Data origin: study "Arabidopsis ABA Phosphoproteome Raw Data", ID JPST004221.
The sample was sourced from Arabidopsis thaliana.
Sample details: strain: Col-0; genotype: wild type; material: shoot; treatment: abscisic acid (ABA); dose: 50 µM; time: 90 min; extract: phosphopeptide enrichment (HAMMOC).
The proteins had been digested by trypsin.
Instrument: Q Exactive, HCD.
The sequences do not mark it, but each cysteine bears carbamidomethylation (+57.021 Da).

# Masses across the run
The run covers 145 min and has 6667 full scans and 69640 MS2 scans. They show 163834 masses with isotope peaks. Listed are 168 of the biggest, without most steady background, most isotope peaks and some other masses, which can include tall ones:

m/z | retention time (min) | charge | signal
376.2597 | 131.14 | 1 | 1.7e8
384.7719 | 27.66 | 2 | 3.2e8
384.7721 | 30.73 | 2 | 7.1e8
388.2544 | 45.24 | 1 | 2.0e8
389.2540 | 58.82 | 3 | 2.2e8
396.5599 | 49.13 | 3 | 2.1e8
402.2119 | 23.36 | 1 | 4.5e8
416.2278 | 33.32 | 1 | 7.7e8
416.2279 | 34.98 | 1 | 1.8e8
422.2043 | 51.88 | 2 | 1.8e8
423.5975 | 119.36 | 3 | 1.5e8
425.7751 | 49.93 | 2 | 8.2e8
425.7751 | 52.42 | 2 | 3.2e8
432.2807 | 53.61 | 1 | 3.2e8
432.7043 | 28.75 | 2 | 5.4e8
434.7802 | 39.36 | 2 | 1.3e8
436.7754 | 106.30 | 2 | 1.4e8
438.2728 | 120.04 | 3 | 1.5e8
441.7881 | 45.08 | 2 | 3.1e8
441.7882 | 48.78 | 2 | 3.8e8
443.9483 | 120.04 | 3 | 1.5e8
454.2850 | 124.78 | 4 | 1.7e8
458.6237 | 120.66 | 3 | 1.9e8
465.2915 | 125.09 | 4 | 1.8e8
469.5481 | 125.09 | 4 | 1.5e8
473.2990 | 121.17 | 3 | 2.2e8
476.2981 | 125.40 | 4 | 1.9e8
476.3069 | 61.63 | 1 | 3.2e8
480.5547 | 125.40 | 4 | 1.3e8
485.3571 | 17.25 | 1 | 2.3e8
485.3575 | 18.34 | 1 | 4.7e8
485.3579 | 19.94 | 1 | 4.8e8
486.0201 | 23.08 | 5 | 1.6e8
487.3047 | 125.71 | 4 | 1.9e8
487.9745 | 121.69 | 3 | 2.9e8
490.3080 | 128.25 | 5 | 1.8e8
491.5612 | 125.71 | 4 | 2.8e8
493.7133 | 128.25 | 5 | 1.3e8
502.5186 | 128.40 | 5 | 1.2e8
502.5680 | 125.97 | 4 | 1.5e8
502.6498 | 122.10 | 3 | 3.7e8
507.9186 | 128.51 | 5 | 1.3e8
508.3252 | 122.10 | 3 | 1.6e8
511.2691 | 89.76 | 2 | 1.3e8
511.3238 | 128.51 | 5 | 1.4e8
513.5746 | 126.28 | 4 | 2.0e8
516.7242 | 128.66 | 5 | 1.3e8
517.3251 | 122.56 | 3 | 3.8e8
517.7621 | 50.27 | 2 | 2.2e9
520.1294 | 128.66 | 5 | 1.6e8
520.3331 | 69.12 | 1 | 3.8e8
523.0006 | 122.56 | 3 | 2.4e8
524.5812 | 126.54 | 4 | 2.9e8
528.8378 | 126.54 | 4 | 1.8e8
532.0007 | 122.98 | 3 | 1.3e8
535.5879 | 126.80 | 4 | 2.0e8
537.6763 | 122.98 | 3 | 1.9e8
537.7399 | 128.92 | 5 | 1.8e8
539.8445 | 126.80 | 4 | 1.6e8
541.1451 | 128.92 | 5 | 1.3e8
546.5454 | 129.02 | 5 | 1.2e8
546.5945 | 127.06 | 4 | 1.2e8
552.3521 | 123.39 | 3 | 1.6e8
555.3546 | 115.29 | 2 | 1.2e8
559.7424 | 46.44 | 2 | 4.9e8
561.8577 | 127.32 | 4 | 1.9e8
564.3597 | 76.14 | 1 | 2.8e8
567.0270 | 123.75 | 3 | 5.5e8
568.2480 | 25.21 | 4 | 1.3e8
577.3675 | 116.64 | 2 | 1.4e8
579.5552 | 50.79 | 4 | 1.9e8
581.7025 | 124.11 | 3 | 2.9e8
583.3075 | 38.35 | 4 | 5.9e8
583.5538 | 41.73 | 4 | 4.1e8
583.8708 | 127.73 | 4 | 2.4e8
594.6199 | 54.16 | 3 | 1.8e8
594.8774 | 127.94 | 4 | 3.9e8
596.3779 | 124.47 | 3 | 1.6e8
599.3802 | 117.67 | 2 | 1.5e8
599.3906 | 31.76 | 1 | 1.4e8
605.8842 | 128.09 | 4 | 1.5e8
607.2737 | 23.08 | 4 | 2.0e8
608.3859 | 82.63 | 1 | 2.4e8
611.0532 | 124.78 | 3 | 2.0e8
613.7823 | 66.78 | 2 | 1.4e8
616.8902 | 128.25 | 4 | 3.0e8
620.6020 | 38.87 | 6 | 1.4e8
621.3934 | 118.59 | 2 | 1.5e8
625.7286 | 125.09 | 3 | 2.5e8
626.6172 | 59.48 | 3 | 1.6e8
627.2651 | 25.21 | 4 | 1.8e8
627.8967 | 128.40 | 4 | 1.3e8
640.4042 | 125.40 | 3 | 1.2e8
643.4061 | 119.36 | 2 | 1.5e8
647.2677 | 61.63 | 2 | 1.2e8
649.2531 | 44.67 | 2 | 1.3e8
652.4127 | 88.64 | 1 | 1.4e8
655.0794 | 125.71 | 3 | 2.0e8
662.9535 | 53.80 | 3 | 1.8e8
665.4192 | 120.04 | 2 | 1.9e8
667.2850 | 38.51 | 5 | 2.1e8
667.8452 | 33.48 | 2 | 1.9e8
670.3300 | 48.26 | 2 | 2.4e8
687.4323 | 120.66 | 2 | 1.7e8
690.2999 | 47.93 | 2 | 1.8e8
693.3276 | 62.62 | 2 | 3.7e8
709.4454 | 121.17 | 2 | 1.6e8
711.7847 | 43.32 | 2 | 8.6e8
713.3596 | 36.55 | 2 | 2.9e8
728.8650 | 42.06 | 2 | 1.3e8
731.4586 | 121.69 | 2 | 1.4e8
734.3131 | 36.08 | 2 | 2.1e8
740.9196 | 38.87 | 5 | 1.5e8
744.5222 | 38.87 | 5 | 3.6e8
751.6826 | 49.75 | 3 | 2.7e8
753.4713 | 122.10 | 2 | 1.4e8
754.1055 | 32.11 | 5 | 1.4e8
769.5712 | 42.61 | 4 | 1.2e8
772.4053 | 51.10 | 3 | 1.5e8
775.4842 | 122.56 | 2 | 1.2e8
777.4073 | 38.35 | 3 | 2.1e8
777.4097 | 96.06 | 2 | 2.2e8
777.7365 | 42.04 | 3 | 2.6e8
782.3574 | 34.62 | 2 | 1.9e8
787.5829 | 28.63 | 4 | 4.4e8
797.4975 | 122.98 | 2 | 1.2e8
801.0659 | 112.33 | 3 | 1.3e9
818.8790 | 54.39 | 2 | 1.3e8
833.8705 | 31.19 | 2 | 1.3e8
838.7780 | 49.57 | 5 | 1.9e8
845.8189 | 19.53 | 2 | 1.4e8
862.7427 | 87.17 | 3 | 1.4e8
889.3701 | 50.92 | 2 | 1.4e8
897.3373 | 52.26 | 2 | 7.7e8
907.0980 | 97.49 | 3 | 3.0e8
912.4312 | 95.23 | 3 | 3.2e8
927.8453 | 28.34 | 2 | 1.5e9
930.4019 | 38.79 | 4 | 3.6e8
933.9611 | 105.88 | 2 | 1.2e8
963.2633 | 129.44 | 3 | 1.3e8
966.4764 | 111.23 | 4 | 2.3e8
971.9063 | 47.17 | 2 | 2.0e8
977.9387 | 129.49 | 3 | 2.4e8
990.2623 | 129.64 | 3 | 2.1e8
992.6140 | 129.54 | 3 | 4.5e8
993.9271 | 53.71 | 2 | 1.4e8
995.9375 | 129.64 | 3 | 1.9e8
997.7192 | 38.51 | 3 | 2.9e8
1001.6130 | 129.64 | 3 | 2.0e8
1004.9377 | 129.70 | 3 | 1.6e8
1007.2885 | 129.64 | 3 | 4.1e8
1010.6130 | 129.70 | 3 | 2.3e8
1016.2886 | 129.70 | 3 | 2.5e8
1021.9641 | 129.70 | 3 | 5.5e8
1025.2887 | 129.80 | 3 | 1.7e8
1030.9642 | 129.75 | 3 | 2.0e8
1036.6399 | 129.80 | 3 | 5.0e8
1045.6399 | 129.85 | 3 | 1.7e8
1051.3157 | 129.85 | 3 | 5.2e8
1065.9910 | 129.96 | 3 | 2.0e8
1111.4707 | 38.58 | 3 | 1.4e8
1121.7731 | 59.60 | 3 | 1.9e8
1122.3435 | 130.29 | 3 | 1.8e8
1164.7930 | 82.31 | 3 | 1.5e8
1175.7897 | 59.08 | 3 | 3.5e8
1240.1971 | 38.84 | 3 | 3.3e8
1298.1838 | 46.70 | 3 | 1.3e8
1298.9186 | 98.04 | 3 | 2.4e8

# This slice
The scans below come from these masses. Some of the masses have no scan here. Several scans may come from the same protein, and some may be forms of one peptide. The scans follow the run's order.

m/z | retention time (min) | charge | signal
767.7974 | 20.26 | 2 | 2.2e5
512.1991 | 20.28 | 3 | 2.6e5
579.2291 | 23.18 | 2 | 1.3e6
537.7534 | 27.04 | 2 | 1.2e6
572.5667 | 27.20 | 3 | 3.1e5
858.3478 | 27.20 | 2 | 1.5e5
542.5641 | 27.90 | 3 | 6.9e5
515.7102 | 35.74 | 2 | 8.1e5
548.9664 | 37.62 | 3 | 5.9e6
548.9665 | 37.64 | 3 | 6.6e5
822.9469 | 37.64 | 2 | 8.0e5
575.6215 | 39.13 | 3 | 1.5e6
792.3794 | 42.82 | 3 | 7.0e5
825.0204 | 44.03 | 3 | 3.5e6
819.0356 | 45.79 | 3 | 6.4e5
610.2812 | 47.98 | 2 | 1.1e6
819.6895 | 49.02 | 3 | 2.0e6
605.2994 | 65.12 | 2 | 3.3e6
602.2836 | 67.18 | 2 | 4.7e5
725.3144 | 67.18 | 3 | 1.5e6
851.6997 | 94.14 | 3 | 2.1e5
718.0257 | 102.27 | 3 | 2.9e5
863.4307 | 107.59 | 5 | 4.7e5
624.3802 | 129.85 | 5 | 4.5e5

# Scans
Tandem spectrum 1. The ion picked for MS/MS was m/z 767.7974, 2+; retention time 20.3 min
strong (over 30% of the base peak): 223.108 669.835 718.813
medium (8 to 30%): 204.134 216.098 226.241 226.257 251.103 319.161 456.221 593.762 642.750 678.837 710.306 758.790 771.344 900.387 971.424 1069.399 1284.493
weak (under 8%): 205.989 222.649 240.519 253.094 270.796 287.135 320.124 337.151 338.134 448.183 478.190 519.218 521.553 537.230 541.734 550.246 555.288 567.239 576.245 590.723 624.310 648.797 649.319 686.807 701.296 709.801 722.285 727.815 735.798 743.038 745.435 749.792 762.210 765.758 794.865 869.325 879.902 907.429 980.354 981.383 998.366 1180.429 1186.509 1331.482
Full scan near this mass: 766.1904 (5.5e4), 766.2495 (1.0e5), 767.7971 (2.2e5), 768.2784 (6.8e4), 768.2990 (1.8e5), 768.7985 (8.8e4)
What each peak is:
- 204.134: y2
- 319.161: y3
- 456.221: y4
- 555.288: y5
- 722.285: y6
- 869.325: y7
- 998.366: y8
- 1069.399: y9
- 1284.493: y11
- 642.750: y11 2+
- 251.103: b2
- 338.134: b3
- 537.230: b5
- 624.310: y6-H3PO4
- 771.344: y7-H3PO4
- 900.387: y8-H3PO4
- 980.354: y8-H2O
- 971.424: y9-H3PO4
- 1180.429: y10-NH3
- 550.246: y10-H3PO4 2+
- 590.723: y10-NH3 2+
- 1186.509: y11-H3PO4
- 593.762: y11-H3PO4 2+
- 320.124: b3-H2O
- 448.183: b4-H2O
- 519.218: b5-H2O
- 223.108: a2
- 718.813: precursor-H3PO4 2+
- 735.798: precursor-CH4SO 2+
- 758.790: precursor-H2O 2+
- 216.098: internal SQ
- 253.094: internal HD
- 287.135: internal SQA
First choice: SYSQAEM(+15.99)S(+79.97)VHDGK
Probability: 0.99
Protein: COP1-interacting protein 7 (CIP7, O80386)

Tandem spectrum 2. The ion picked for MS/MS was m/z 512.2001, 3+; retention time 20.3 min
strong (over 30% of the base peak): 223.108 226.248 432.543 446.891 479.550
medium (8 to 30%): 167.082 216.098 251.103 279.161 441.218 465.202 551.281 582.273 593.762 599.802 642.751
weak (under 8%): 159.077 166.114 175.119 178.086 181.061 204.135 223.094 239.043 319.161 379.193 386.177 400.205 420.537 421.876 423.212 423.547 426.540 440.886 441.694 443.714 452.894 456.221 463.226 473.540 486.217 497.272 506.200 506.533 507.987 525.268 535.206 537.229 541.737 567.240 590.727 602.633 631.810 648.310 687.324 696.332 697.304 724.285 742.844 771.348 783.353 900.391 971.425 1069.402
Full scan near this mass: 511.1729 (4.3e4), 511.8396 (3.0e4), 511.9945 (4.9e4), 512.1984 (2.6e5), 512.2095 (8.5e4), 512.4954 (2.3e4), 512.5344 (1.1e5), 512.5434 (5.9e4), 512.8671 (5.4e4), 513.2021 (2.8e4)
Same neutral mass as scan 1, in a different charge state and at about the same time. Recurring here: scan 1's b2, b5, y2, y3, y4, y9 and y11 2+.
What each peak is:
- 204.135: y2
- 319.161: y3
- 456.221: y4
- 1069.402: y9
- 535.206: y9 2+
- 642.751: y11 2+
- 724.285: y12 2+
- 251.103: b2
- 537.229: b5
- 771.348: y7-H3PO4
- 386.177: y7-H3PO4 2+
- 900.391: y8-H3PO4
- 971.425: y9-H3PO4
- 486.217: y9-H3PO4 2+
- 590.727: y10-NH3 2+
- 593.762: y11-H3PO4 2+
- 223.108: a2
- 506.200: precursor-H2O 3+
- 506.533: precursor-H2O 3+ 13C
First choice: SYSQAEM(+15.99)S(+79.97)VHDGK
Probability: 0.99
Protein: COP1-interacting protein 7 (CIP7, O80386)

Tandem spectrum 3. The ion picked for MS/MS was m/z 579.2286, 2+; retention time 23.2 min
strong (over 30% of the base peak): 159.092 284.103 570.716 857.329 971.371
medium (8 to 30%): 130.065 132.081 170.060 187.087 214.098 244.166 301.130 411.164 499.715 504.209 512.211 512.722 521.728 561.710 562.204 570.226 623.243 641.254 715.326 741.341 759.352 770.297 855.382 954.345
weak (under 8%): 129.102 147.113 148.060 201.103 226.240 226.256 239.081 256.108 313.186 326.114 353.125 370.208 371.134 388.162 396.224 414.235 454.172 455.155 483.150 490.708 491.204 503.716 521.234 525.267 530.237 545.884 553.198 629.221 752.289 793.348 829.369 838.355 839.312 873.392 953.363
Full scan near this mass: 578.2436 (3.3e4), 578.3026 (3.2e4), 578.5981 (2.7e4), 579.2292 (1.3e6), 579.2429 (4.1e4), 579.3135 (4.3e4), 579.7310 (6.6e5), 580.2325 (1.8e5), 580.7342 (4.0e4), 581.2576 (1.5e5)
What each peak is:
- 147.113: y1
- 244.166: y2
- 411.164: y3
- 512.211: y4
- 641.254: y5
- 770.297: y6
- 857.329: y7
- 971.371: y8
- 301.130: b2
- 388.162: b3
- 129.102: y1-H2O
- 313.186: y3-H3PO4
- 414.235: y4-H3PO4
- 623.243: y5-H2O
- 752.289: y6-H2O
- 759.352: y7-H3PO4
- 839.312: y7-H2O
- 873.392: y8-H3PO4
- 953.363: y8-H2O
- 954.345: y8-NH3
- 284.103: b2-NH3
- 371.134: b3-NH3
- 629.221: b5-NH3
- 530.237: precursor-H3PO4 2+
- 570.226: precursor-H2O 2+
- 570.716: precursor-NH3 2+
- 159.092: imm(W)
First choice: WNSEETS(+79.97)PK
Probability: 0.99
Protein: COP1-interacting protein 7 (CIP7, O80386)

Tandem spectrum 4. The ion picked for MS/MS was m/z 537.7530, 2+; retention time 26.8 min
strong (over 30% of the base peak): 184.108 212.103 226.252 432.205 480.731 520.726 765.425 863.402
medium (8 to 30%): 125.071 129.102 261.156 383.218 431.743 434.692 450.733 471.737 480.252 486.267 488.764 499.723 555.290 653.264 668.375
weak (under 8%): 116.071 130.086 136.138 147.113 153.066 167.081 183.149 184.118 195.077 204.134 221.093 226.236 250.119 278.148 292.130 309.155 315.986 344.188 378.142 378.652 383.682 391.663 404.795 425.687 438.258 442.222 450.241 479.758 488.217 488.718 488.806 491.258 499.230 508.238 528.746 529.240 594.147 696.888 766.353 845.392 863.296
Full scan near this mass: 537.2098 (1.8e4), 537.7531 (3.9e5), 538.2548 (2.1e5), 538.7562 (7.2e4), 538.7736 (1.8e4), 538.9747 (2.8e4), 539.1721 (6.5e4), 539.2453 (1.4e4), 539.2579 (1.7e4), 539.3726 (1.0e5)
What each peak is:
- 147.113: y1
- 204.134: y2
- 261.156: y3
- 486.267: y5
- 653.264: y6
- 766.353: y7
- 383.682: y7 2+
- 863.402: y8
- 432.205: y8 2+
- 480.731: y9 2+
- 212.103: b2
- 309.155: b3
- 129.102: y1-H2O
- 130.086: y1-NH3
- 555.290: y6-H3PO4
- 278.148: y6-H3PO4 2+
- 668.375: y7-H3PO4
- 765.425: y8-H3PO4
- 845.392: y8-H2O
- 383.218: y8-H3PO4 2+
- 431.743: y9-H3PO4 2+
- 195.077: b2-NH3
- 292.130: b3-NH3
- 491.258: b5-H3PO4
- 184.108: a2
- 488.764: precursor-H3PO4 2+
- 528.746: precursor-H2O 2+
- 529.240: precursor-NH3 2+
- 378.142: internal PLS(+79.97)
First choice: NPPLS(+79.97)PQGGK
Probability: 0.99
Protein: Brefeldin A-inhibited guanine nucleotide-exchange protein 3 (BIG3, Q9LPC5)

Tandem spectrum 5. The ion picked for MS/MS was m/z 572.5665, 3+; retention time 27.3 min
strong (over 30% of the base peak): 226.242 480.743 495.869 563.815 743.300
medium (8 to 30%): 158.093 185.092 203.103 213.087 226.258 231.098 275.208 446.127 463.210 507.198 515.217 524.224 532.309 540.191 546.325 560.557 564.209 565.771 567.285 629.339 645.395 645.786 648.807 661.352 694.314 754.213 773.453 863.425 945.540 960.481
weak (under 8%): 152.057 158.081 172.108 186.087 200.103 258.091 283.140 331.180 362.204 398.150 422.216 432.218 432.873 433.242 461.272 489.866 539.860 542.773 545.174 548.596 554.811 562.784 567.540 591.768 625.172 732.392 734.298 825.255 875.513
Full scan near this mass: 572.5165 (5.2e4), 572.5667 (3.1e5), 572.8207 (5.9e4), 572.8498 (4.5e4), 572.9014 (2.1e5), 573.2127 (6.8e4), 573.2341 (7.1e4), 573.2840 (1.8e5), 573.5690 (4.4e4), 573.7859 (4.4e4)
What each peak is:
- 275.208: y2
- 461.272: y4
- 532.309: y5
- 661.352: y6
- 331.180: y6 2+
- 732.392: y7
- 743.300: y13 2+
- 495.869: y13 3+
- 231.098: b2
- 422.216: y8-H2O 2+
- 565.771: y11-H3PO4 2+
- 645.786: y12-H3PO4 2+
- 694.314: y13-H3PO4 2+
- 734.298: y13-H2O 2+
- 213.087: b2-H2O
- 203.103: a2
- 625.172: internal PCS(+79.97)AE
- 754.213: internal PCS(+79.97)AEE
First choice: ETPCS(+79.97)AEEAEAADKK
Probability: 0.99
Protein: Galactolipid galactosyltransferase SFR2, chloroplastic (SFR2, Q93Y07)
Another precursor seems to contribute: NAPPEFQNTK/2 at m/z 573.28, with b2 186.087, b3 283.140, y3 362.204, y7 863.425, y8 960.481

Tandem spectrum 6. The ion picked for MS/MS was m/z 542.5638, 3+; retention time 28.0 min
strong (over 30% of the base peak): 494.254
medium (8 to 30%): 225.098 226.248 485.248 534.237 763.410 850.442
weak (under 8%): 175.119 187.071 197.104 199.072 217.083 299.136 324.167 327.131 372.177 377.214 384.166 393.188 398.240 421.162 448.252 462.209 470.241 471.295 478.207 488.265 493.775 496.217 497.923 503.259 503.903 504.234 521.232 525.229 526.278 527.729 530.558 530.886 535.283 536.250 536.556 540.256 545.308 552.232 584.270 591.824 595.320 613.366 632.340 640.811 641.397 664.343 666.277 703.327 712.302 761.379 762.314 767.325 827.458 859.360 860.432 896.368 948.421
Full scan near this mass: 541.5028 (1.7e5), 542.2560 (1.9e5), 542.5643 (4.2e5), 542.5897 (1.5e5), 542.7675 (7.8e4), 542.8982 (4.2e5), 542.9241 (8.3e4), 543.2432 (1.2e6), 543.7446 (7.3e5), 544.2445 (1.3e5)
What each peak is:
- 552.232: y4
- 666.277: y5
- 767.325: y6
- 384.166: y6 2+
- 896.368: y7
- 496.217: b4
- 859.360: b7
- 703.327: y6-CH4SO
- 398.240: b4-H3PO4
- 478.207: b4-H2O
- 545.308: b5-H3PO4
- 632.340: b6-H3PO4
- 712.302: b6-H2O
- 761.379: b7-H3PO4
- 521.232: precursor-CH4SO 3+
- 536.556: precursor-H2O 3+
First choice: KS(+79.97)VTFSETNM(+15.99)EEK
Probability: 0.75
Could also be: KSVT(+79.97)FSETNM(+15.99)EEK, 0.15
Too few site-determining ions to place the modification firmly.
Protein: COP1-interacting protein 7 (CIP7, O80386)

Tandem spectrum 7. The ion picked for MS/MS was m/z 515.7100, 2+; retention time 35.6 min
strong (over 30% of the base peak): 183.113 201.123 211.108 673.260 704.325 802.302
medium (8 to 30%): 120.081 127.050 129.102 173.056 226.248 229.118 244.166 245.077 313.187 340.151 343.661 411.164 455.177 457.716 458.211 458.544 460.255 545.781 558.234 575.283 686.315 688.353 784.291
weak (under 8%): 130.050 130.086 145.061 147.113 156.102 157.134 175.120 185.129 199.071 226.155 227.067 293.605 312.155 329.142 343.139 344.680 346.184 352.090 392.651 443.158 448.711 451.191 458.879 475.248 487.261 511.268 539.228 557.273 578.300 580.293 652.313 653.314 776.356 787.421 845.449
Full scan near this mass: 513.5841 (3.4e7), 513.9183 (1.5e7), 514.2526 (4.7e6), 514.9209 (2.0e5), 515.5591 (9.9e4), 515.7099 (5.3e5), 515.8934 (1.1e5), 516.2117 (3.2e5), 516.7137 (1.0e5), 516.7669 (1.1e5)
What each peak is:
- 147.113: y1
- 244.166: y2
- 411.164: y3
- 558.234: y4
- 673.260: y5
- 802.302: y6
- 451.191: y7 2+
- 229.118: b2
- 129.102: y1-H2O
- 130.086: y1-NH3
- 226.155: y2-H2O
- 313.187: y3-H3PO4
- 460.255: y4-H3PO4
- 575.283: y5-H3PO4
- 704.325: y6-H3PO4
- 784.291: y6-H2O
- 392.651: y6-H2O 2+
- 211.108: b2-H2O
- 340.151: b3-H2O
- 455.177: b4-H2O
- 201.123: a2
- 227.067: internal ED-H2O
- 245.077: internal ED
- 120.081: imm(F)
First choice: EVEDFS(+79.97)PK
Probability: 0.99
Protein: Polyadenylate-binding protein-interacting protein 2 (CID2, Q94AR4)

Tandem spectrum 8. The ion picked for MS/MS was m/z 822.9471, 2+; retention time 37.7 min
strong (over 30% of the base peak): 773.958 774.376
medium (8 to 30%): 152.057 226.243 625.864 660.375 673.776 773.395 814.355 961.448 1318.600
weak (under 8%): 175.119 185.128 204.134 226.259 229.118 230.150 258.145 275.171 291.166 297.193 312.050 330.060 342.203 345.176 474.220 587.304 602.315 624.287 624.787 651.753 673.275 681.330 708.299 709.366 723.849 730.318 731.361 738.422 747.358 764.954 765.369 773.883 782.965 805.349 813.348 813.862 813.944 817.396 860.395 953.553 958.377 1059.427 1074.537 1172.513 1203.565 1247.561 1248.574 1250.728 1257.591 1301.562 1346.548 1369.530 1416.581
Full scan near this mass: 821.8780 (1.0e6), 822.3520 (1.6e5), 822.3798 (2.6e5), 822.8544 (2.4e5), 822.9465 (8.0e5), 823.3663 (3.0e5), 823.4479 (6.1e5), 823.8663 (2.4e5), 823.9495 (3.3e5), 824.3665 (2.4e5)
What each peak is:
- 175.119: y1
- 953.553: y8
- 1250.728: y11
- 625.864: y11 2+
- 709.366: y12 2+
- 660.375: y12-H3PO4 2+
- 297.193: b3-H3PO4
- 773.958: precursor-H3PO4 2+
- 813.944: precursor-H2O 2+
First choice: VKS(+79.97)PVTPVSERPIR
Probability: 0.90
Protein: DEK domain-containing chromatin-associated protein 1 (DEK1, Q9SMM8)

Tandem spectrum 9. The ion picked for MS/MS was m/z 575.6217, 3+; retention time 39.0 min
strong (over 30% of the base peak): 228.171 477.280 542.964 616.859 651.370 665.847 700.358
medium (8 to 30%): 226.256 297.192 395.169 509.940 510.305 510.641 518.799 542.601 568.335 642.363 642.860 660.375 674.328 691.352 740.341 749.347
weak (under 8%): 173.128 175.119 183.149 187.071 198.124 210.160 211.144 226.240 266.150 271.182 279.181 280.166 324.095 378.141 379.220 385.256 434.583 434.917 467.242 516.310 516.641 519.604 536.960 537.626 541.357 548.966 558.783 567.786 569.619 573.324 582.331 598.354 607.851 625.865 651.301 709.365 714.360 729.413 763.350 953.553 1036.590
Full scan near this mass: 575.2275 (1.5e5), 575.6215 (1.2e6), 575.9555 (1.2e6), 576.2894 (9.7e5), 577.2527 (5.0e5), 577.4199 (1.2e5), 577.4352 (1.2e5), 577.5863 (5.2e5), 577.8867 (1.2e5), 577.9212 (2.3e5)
Compared with scan 8, the neutral mass is about 79.96 Da heavier. Recurring here: that scan's y1 and y8. Moved by the same mass, divided by the ion's charge: scan 8's y11 2+ to 665.847, y12 2+ to 749.347.
What each peak is:
- 175.119: y1
- 385.256: y3
- 541.357: y4
- 271.182: y4 2+
- 379.220: y6 2+
- 953.553: y8
- 477.280: y8 2+
- 567.786: y9 2+
- 665.847: y11 2+
- 749.347: y12 2+
- 542.601: y13 3+
- 228.171: b2
- 395.169: b3
- 1036.590: y9-H3PO4
- 518.799: y9-H3PO4 2+
- 558.783: y9-H2O 2+
- 568.335: y10-H3PO4 2+
- 616.859: y11-H3PO4 2+
- 700.358: y12-H3PO4 2+
- 740.341: y12-H2O 2+
- 210.160: b2-H2O
- 211.144: b2-NH3
- 297.192: b3-H3PO4
- 378.141: b3-NH3
- 674.328: b6-H3PO4
- 542.964: precursor-H3PO4 3+
- 569.619: precursor-H2O 3+
First choice: VKS(+79.97)PVT(+79.97)PVSERPIR
Probability: 0.99
Protein: DEK domain-containing chromatin-associated protein 1 (DEK1, Q9SMM8)

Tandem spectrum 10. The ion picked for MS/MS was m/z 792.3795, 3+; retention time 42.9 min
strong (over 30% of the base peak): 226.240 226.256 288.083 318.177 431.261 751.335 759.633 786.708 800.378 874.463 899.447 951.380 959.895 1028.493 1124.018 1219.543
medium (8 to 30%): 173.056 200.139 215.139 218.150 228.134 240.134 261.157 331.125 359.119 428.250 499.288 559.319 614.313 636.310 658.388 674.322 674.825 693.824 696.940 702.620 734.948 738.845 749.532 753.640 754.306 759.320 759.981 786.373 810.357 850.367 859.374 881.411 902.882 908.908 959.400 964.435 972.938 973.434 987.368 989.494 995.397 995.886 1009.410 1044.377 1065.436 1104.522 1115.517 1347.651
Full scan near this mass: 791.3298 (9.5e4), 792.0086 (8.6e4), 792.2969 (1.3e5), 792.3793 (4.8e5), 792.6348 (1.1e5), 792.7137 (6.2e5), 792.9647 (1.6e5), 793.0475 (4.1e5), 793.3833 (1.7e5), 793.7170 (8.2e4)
What each peak is:
- 261.157: y2
- 318.177: y3
- 431.261: y4
- 559.319: y5
- 658.388: y6
- 874.463: y8
- 989.494: y9
- 1104.522: y10
- 1219.543: y11
- 1347.651: y12
- 674.322: y12 2+
- 738.845: y13 2+
- 881.411: y16 2+
- 1124.018: y21 2+
- 428.250: b4
- 499.288: b5
- 614.313: b6
- 800.378: b8
- 899.447: b9
- 1028.493: b10
- 636.310: b12 2+
- 693.824: b13 2+
- 751.335: b14 2+
- 859.374: b16 2+
- 908.908: b17 2+
- 972.938: b18 2+
- 850.367: b16-H2O 2+
- 786.373: precursor-H2O 3+
- 786.708: precursor-NH3 3+
- 173.056: internal DG
- 200.139: internal VQ-CO
- 228.134: internal VQ
- 674.825: y12 2+ 13C
First choice: KGELADGEVEKDDDSEVQIGNK
Probability: 0.99
Protein: Brefeldin A-inhibited guanine nucleotide-exchange protein 3 (BIG3, Q9LPC5)

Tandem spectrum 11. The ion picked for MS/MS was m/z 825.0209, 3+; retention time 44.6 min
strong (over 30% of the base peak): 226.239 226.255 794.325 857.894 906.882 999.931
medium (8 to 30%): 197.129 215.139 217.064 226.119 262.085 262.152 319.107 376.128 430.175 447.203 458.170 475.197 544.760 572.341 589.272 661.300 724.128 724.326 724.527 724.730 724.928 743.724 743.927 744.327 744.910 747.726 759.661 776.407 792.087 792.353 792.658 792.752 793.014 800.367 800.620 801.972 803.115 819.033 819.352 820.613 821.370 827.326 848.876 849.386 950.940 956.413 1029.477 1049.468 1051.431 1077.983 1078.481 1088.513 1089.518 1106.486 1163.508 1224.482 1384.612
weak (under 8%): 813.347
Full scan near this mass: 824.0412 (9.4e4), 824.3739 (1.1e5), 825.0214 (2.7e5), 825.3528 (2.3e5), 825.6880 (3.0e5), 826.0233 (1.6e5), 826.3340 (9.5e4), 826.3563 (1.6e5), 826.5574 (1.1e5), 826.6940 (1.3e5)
What each peak is:
- 1224.482: y10
- 794.325: y13 2+
- 906.882: y15 2+
- 956.413: y16 2+
- 999.931: y17 2+
- 1049.468: y18 2+
- 1077.983: y19 2+
- 1106.486: y20 2+
- 1163.508: y21 2+
- 262.085: b2
- 319.107: b3
- 376.128: b4
- 475.197: b5
- 661.300: b7
- 857.894: y15-H3PO4 2+
- 950.940: y17-H3PO4 2+
- 458.170: b5-NH3
- 447.203: a5
- 792.353: precursor-H3PO4 3+
- 819.352: precursor-NH3 3+
- 589.272: internal PQPEH
- 1078.481: y19 2+ 13C
First choice: M(+15.99)NGGVSVPQPEHPETDQRS(+79.97)PQS
Probability: 0.80
Could also be: none of these, 0.20
Protein: Protein Dr1 homolog (DR1, P49592), if the peptide is right

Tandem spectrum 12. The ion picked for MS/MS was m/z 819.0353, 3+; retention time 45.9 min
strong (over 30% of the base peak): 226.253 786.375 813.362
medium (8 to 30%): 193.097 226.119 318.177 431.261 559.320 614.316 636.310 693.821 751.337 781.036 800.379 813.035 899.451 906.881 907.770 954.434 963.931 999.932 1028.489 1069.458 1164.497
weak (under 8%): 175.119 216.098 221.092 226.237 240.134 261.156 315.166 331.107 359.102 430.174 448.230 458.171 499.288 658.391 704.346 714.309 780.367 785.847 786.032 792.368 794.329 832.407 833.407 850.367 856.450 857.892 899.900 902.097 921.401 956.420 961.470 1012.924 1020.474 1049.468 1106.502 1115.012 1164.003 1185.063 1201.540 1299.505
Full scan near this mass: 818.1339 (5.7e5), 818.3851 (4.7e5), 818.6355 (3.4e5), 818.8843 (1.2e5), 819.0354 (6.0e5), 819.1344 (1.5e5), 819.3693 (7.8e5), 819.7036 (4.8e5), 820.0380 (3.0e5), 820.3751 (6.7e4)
Against scan 10, this peptide measures about 79.97 Da heavier. Shared peaks include scan 10's b12 2+, b13 2+, b14 2+, y2, y3, y4, y5 and y6. Shifted by that mass, divided by the ion's charge: that scan's b18 2+ to 1012.924, y8 to 954.434, y9 to 1069.458, y11 to 1299.505, y12 2+ to 714.309.
What each peak is:
- 261.156: y2
- 318.177: y3
- 431.261: y4
- 559.320: y5
- 658.391: y6
- 954.434: y8
- 1069.458: y9
- 1299.505: y11
- 714.309: y12 2+
- 921.401: y16 2+
- 1164.003: y21 2+
- 315.166: b3
- 499.288: b5
- 614.316: b6
- 800.379: b8
- 899.451: b9
- 1028.489: b10
- 636.310: b12 2+
- 693.821: b13 2+
- 751.337: b14 2+
- 1012.924: b18 2+
- 856.450: y8-H3PO4
- 1201.540: y11-H3PO4
- 1115.012: y21-H3PO4 2+
- 785.847: b15-H3PO4 2+
- 850.367: b16-H3PO4 2+
- 899.900: b17-H3PO4 2+
- 963.931: b18-H3PO4 2+
- 1020.474: b19-H3PO4 2+
- 786.375: precursor-H3PO4 3+
- 813.035: precursor-H2O 3+
- 813.362: precursor-NH3 3+
- 1164.497: y21 2+ 13C
First choice: KGELADGEVEKDDDS(+79.97)EVQIGNK
Probability: 0.99
Protein: Brefeldin A-inhibited guanine nucleotide-exchange protein 3 (BIG3, Q9LPC5)

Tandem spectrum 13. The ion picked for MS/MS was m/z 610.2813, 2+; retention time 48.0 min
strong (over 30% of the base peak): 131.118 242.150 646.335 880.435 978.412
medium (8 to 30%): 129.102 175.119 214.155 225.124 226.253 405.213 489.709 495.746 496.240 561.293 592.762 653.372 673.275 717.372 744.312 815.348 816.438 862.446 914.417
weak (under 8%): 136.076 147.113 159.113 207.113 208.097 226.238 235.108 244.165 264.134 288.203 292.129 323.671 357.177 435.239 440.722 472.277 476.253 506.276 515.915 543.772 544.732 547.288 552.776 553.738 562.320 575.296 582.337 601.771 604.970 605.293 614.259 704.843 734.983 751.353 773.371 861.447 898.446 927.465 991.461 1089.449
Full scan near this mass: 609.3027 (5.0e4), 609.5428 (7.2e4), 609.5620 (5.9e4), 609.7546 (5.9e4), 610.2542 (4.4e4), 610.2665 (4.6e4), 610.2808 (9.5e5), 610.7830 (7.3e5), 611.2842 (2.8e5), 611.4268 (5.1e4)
What each peak is:
- 175.119: y1
- 288.203: y2
- 435.239: y3
- 506.276: y4
- 673.275: y5
- 744.312: y6
- 815.348: y7
- 978.412: y8
- 489.709: y8 2+
- 553.738: y9 2+
- 242.150: b2
- 405.213: b3
- 476.253: b4
- 547.288: b5
- 575.296: y5-H3PO4
- 646.335: y6-H3PO4
- 323.671: y6-H3PO4 2+
- 717.372: y7-H3PO4
- 751.353: y7-CH4SO
- 880.435: y8-H3PO4
- 914.417: y8-CH4SO
- 440.722: y8-H3PO4 2+
- 1089.449: y9-NH3
- 544.732: y9-H2O 2+
- 225.124: b2-NH3
- 214.155: a2
- 561.293: precursor-H3PO4 2+
- 601.771: precursor-NH3 2+
- 207.113: internal YA-CO
- 235.108: internal YA
- 264.134: internal QY-CO
- 292.129: internal QY
- 136.076: imm(Y)
First choice: LQYAAS(+79.97)AM(+15.99)IR
Probability: 0.99
Protein: Brefeldin A-inhibited guanine nucleotide-exchange protein 3 (BIG3, Q9LPC5)

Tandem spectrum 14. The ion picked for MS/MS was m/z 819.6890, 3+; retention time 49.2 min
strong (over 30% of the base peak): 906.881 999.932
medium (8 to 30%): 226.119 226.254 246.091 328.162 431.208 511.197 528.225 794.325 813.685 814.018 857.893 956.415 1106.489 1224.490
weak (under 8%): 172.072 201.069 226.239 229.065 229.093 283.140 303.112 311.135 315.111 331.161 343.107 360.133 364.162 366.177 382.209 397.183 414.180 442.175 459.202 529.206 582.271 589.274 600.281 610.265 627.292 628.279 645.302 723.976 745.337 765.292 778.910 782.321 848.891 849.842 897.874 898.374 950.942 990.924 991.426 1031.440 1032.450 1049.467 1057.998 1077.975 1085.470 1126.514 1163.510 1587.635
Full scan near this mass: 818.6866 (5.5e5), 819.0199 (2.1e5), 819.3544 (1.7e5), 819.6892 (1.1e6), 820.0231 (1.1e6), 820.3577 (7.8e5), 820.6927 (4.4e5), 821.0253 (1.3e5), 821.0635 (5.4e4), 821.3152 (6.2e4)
What each peak is:
- 331.161: y3
- 782.321: y6
- 1224.490: y10
- 1587.635: y13
- 794.325: y13 2+
- 906.881: y15 2+
- 956.415: y16 2+
- 999.932: y17 2+
- 1049.467: y18 2+
- 1077.975: y19 2+
- 1106.489: y20 2+
- 1163.510: y21 2+
- 246.091: b2
- 303.112: b3
- 360.133: b4
- 459.202: b5
- 645.302: b7
- 765.292: y6-NH3
- 1126.514: y10-H3PO4
- 745.337: y13-H3PO4 2+
- 849.842: y14-NH3 2+
- 857.893: y15-H3PO4 2+
- 897.874: y15-H2O 2+
- 898.374: y15-NH3 2+
- 950.942: y17-H3PO4 2+
- 990.924: y17-H2O 2+
- 991.426: y17-NH3 2+
- 229.065: b2-NH3
- 343.107: b4-NH3
- 442.175: b5-NH3
- 528.225: b6-H2O
- 529.206: b6-NH3
- 627.292: b7-H2O
- 628.279: b7-NH3
- 431.208: a5
- 813.685: precursor-H2O 3+
- 814.018: precursor-NH3 3+
- 172.072: internal NG
- 226.119: internal PQ
- 229.093: internal NGG
- 328.162: internal NGGV
- 364.162: internal PEH
- 589.274: internal PQPEH
First choice: MNGGVSVPQPEHPETDQRS(+79.97)PQS
Probability: 0.98
Protein: Protein Dr1 homolog (DR1, P49592)

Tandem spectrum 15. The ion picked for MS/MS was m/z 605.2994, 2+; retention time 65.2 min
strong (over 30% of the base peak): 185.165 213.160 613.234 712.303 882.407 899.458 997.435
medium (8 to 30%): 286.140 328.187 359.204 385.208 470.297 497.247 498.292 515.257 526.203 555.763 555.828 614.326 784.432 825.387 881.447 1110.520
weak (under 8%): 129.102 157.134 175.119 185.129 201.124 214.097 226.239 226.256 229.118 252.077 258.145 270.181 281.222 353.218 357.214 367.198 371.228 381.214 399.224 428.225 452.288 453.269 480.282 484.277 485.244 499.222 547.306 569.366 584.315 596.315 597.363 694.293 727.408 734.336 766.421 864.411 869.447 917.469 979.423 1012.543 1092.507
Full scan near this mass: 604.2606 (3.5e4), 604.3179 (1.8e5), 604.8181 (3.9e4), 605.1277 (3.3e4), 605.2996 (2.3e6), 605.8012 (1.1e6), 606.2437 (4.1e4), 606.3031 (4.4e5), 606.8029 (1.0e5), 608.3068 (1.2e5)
What each peak is:
- 175.119: y1
- 359.204: y3
- 526.203: y4
- 613.234: y5
- 712.303: y6
- 825.387: y7
- 882.407: y8
- 997.435: y9
- 499.222: y9 2+
- 1110.520: y10
- 555.763: y10 2+
- 213.160: b2
- 328.187: b3
- 385.208: b4
- 498.292: b5
- 597.363: b6
- 428.225: y4-H3PO4
- 515.257: y5-H3PO4
- 614.326: y6-H3PO4
- 694.293: y6-H2O
- 727.408: y7-H3PO4
- 784.432: y8-H3PO4
- 899.458: y9-H3PO4
- 979.423: y9-H2O
- 1012.543: y10-H3PO4
- 1092.507: y10-H2O
- 367.198: b4-H2O
- 480.282: b5-H2O
- 185.165: a2
- 357.214: a4
- 470.297: a5
- 569.366: a6
- 201.124: internal LD-CO
- 229.118: internal LD
- 270.181: internal GLV
- 286.140: internal LDG
- 399.224: internal LDGL
First choice: VLDGLVSS(+79.97)PSR
Probability: 0.98
Protein: T24D18.25 protein (T24D18.25, Q9S9M0)

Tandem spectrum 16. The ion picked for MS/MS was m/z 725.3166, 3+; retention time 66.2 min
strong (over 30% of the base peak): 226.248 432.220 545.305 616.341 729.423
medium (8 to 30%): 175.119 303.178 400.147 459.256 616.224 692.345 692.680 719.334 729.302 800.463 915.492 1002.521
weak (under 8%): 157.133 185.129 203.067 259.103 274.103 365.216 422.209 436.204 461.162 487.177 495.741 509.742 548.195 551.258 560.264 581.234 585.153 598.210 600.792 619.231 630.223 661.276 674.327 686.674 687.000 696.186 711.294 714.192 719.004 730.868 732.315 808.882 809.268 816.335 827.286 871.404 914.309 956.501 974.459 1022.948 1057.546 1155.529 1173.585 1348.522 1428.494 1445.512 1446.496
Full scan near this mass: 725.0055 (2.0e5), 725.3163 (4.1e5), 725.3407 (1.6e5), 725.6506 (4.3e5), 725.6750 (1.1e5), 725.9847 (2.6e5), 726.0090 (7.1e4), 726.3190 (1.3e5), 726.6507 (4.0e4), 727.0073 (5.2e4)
What each peak is:
- 175.119: y1
- 303.178: y2
- 432.220: y3
- 545.305: y4
- 616.341: y5
- 729.423: y6
- 365.216: y6 2+
- 800.463: y7
- 915.492: y8
- 1002.521: y9
- 1173.585: y11
- 674.327: y13 2+
- 730.868: y14 2+
- 203.067: b2
- 585.153: b5
- 714.192: b6
- 827.286: b7
- 914.309: b8
- 1445.512: b14
- 400.147: b4-H3PO4
- 487.177: b5-H3PO4
- 616.224: b6-H3PO4
- 696.186: b6-H2O
- 729.302: b7-H3PO4
- 809.268: b7-H2O
- 816.335: b8-H3PO4
- 1428.494: b14-NH3
- 157.133: internal AL-CO
- 185.129: internal AL
- 259.103: internal SGN
- 274.103: internal SDA
First choice: SDS(+79.97)QSELSSGNSDALAIEQR
Probability: 0.75
Could also be: SDSQS(+79.97)ELSSGNSDALAIEQR, 0.20
Too few site-determining ions to place the modification firmly.
Protein: Brefeldin A-inhibited guanine nucleotide-exchange protein 3 (BIG3, Q9LPC5)

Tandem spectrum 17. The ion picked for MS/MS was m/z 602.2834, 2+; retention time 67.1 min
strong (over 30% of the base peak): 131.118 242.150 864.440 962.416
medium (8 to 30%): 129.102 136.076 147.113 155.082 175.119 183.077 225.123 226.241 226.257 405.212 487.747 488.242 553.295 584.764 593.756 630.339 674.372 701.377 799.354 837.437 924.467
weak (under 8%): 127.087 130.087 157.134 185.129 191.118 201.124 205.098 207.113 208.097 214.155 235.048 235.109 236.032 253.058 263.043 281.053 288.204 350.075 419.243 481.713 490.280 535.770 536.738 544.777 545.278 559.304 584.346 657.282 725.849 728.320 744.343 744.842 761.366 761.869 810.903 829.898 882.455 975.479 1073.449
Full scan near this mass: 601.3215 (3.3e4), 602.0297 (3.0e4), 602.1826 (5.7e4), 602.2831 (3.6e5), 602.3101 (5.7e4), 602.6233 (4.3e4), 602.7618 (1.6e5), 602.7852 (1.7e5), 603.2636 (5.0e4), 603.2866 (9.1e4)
Against scan 13, the neutral mass is about 16.00 Da lighter. Shared peaks include that scan's b2, b3, y1 and y2. Shifted by that mass: scan 13's y3 to 419.243, y4 to 490.280, y5 to 657.282, y6 to 728.320, y7 to 799.354.
What each peak is:
- 175.119: y1
- 288.204: y2
- 419.243: y3
- 490.280: y4
- 657.282: y5
- 728.320: y6
- 799.354: y7
- 962.416: y8
- 481.713: y8 2+
- 242.150: b2
- 405.212: b3
- 559.304: y5-H3PO4
- 630.339: y6-H3PO4
- 701.377: y7-H3PO4
- 864.440: y8-H3PO4
- 1073.449: y9-NH3
- 536.738: y9-H2O 2+
- 225.123: b2-NH3
- 214.155: a2
- 553.295: precursor-H3PO4 2+
- 207.113: internal YA-CO
- 235.109: internal YA
- 136.076: imm(Y)
First choice: LQYAAS(+79.97)AMIR
Probability: 0.99
Protein: Brefeldin A-inhibited guanine nucleotide-exchange protein 3 (BIG3, Q9LPC5)

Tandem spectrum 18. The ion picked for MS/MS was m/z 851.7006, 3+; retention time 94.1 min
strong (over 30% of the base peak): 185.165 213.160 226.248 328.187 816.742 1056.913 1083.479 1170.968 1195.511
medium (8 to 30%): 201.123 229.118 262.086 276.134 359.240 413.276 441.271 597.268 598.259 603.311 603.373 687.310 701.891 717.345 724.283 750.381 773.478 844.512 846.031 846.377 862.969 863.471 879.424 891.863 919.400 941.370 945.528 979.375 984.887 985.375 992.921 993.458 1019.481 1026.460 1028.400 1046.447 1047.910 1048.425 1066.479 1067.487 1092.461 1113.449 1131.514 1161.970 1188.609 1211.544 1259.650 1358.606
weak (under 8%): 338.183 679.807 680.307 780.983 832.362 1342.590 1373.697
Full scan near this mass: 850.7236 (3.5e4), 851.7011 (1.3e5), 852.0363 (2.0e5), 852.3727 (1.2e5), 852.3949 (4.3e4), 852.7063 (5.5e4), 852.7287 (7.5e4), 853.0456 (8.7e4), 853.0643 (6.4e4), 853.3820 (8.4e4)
What each peak is:
- 359.240: y3
- 603.311: y5
- 750.381: y6
- 879.424: y7
- 1026.460: y8
- 1083.479: y9
- 1211.544: y10
- 1358.606: y11
- 679.807: y11 2+
- 717.345: b6
- 832.362: b7
- 919.400: b8
- 1195.511: b10
- 598.259: b10 2+
- 1342.590: b11
- 1019.481: y9-CH4SO
- 597.268: y10-H2O 2+
- 1131.514: b10-CH4SO
- 846.031: precursor-NH3 3+
- 680.307: y11 2+ 13C
First choice: VM(+15.99)HAYVDSFEFQGM(+15.99)EFDEAIR
Probability: 0.90
Protein: Brefeldin A-inhibited guanine nucleotide-exchange protein 3 (BIG3, Q9LPC5)

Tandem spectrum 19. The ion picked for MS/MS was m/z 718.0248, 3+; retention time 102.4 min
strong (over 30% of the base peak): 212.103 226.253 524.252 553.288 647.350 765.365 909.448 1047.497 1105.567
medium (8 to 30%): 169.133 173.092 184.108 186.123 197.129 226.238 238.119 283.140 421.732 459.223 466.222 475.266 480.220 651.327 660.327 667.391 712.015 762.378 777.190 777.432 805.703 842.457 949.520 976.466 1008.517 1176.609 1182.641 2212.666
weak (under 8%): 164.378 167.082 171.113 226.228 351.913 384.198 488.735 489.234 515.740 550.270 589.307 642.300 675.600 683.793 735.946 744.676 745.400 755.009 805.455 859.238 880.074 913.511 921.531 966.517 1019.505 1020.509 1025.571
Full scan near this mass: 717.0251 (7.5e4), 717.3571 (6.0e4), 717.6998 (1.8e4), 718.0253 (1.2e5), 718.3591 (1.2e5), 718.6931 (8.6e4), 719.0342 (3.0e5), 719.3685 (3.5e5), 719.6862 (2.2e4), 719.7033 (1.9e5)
What each peak is:
- 647.350: y5
- 762.378: y6
- 909.448: y7
- 1008.517: y8
- 1105.567: y9
- 553.288: y9 2+
- 1176.609: y10
- 651.327: b5
- 765.365: b6
- 976.466: b8
- 488.735: b8 2+
- 1047.497: b9
- 524.252: b9 2+
- 667.391: b6-H3PO4
- 480.220: b8-NH3 2+
- 949.520: b9-H3PO4
- 475.266: b9-H3PO4 2+
- 515.740: b9-NH3 2+
- 1019.505: a9
- 712.015: precursor-H2O 3+
- 169.133: internal PV-CO
- 184.108: internal NP-CO
- 197.129: internal PV
- 212.103: internal NP
- 283.140: internal PNA
- 459.223: internal PVFD
- 489.234: b8 2+ 13C
- 1020.509: a9 13C
First choice: RLS(+79.97)TLNPNAPVFDPVEFR
Probability: 0.65
Could also be: RLST(+79.97)LNPNAPVFDPVEFR, 0.25
Too few site-determining ions to place the modification firmly.
Protein: Polyadenylate-binding protein-interacting protein 2 (CID2, Q94AR4)

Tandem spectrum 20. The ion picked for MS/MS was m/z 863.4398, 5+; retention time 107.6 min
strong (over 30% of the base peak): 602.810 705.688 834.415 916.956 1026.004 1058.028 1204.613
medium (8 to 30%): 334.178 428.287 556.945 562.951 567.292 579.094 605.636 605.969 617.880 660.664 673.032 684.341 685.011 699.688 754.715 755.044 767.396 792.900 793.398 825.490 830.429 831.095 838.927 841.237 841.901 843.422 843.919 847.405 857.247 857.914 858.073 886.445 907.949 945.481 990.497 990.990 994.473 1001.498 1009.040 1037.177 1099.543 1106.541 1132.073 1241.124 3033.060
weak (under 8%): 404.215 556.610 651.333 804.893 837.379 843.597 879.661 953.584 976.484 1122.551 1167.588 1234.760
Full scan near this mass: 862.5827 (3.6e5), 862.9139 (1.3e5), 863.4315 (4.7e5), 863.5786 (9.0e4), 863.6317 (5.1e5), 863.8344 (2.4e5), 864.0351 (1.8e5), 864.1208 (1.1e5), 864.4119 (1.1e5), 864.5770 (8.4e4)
What each peak is:
- 428.287: y4
- 825.490: y8
- 953.584: y9
- 1234.760: y12
- 617.880: y12 2+
- 830.429: y16 2+
- 945.481: y18 2+
- 1058.028: y20 2+
- 705.688: y20 3+
- 754.715: y21 3+
- 1122.551: y32 3+
- 567.292: b10 2+
- 1204.613: b11
- 602.810: b11 2+
- 651.333: b12 2+
- 792.900: b15 2+
- 843.422: b16 2+
- 916.956: b17 2+
- 990.497: b18 2+
- 660.664: b18 3+
- 1026.004: b19 2+
- 684.341: b19 3+
- 1099.543: b20 2+
- 886.445: y17-NH3 2+
- 1009.040: y20-H3PO4 2+
- 834.415: b16-H2O 2+
- 907.949: b17-H2O 2+
- 755.044: y21 3+ 13C
- 793.398: b15 2+ 13C
- 843.919: b16 2+ 13C
- 990.990: b18 2+ 13C
First choice: FEHLHLLGEGAPPDATFFAFPQTESGNS(+79.97)PLAKPNSVPAIK via the M+1 peak
Probability: 0.75
Could also be: FEHLHLLGEGAPPDATFFAFPQTES(+79.97)GNSPLAKPNSVPAIK via the M+1 peak, 0.10
Too few site-determining ions to place the modification firmly.
Protein: Brefeldin A-inhibited guanine nucleotide-exchange protein 3 (BIG3, Q9LPC5)

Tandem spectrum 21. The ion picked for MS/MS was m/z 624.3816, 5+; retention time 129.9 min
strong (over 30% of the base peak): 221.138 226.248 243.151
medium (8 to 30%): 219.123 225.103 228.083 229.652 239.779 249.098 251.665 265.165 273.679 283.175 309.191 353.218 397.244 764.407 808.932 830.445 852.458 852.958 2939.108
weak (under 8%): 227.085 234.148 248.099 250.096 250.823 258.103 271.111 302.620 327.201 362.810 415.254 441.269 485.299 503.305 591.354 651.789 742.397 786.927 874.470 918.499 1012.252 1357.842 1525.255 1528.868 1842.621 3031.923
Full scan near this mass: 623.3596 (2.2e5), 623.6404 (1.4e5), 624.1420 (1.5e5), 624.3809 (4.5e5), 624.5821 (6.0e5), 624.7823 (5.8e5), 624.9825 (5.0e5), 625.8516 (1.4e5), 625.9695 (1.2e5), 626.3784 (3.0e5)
What each peak is: -
First choice: unknown

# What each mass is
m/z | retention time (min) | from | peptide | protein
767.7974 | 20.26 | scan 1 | SYSQAEM(+15.99)S(+79.97)VHDGK | CIP7
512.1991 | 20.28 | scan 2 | SYSQAEM(+15.99)S(+79.97)VHDGK | CIP7
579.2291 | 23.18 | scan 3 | WNSEETS(+79.97)PK | CIP7
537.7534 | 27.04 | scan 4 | NPPLS(+79.97)PQGGK | BIG3
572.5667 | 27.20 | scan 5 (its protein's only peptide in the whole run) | ETPCS(+79.97)AEEAEAADKK | SFR2 (rests on one peptide)
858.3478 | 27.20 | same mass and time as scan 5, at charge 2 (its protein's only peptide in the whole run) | ETPCS(+79.97)AEEAEAADKK | SFR2 (rests on one peptide)
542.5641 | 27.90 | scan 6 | KS(+79.97)VTFSETNM(+15.99)EEK (site uncertain) | CIP7
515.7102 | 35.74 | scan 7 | EVEDFS(+79.97)PK | CID2
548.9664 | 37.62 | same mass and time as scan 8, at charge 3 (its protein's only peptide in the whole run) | VKS(+79.97)PVTPVSERPIR | DEK1 (rests on one peptide)
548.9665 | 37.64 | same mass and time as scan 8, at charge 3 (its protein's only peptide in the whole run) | VKS(+79.97)PVTPVSERPIR | DEK1 (rests on one peptide)
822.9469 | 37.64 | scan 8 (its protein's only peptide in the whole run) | VKS(+79.97)PVTPVSERPIR | DEK1 (rests on one peptide)
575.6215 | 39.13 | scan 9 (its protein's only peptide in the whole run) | VKS(+79.97)PVT(+79.97)PVSERPIR | DEK1 (rests on one peptide)
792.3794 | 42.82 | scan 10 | KGELADGEVEKDDDSEVQIGNK | BIG3
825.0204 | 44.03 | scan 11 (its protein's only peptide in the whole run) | M(+15.99)NGGVSVPQPEHPETDQRS(+79.97)PQS (uncertain) | DR1, if the peptide is right (rests on one peptide)
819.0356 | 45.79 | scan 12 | KGELADGEVEKDDDS(+79.97)EVQIGNK | BIG3
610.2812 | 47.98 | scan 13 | LQYAAS(+79.97)AM(+15.99)IR | BIG3
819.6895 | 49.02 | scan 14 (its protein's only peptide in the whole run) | MNGGVSVPQPEHPETDQRS(+79.97)PQS | DR1 (rests on one peptide)
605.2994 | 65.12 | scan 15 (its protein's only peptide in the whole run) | VLDGLVSS(+79.97)PSR | T24D18.25 (rests on one peptide)
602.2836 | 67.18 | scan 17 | LQYAAS(+79.97)AMIR | BIG3
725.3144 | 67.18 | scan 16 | SDS(+79.97)QSELSSGNSDALAIEQR (site uncertain) | BIG3
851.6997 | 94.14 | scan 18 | VM(+15.99)HAYVDSFEFQGM(+15.99)EFDEAIR | BIG3
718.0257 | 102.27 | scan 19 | RLS(+79.97)TLNPNAPVFDPVEFR (site uncertain) | CID2
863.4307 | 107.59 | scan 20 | FEHLHLLGEGAPPDATFFAFPQTESGNS(+79.97)PLAKPNSVPAIK via the M+1 peak (site uncertain) | BIG3
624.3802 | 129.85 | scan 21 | unknown | -

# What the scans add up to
- Scans 1, 2, 3 and 6: 3 peptides of COP1-interacting protein 7 (CIP7, O80386). These scans cover residues 556-568, 995-1007 and 1034-1042 of its 1058 residues.
- Scans 4, 10, 12, 13, 16, 17, 18 and 20: 6 peptides of Brefeldin A-inhibited guanine nucleotide-exchange protein 3 (BIG3, Q9LPC5). These scans cover residues 314-335, 586-605, 672-692, 970-1009, 1016-1025 and 1303-1312 of its 1750 residues.
- Scans 7 and 19: 2 peptides of Polyadenylate-binding protein-interacting protein 2 (CID2, Q94AR4). These scans cover residues 8-33 of its 143 residues.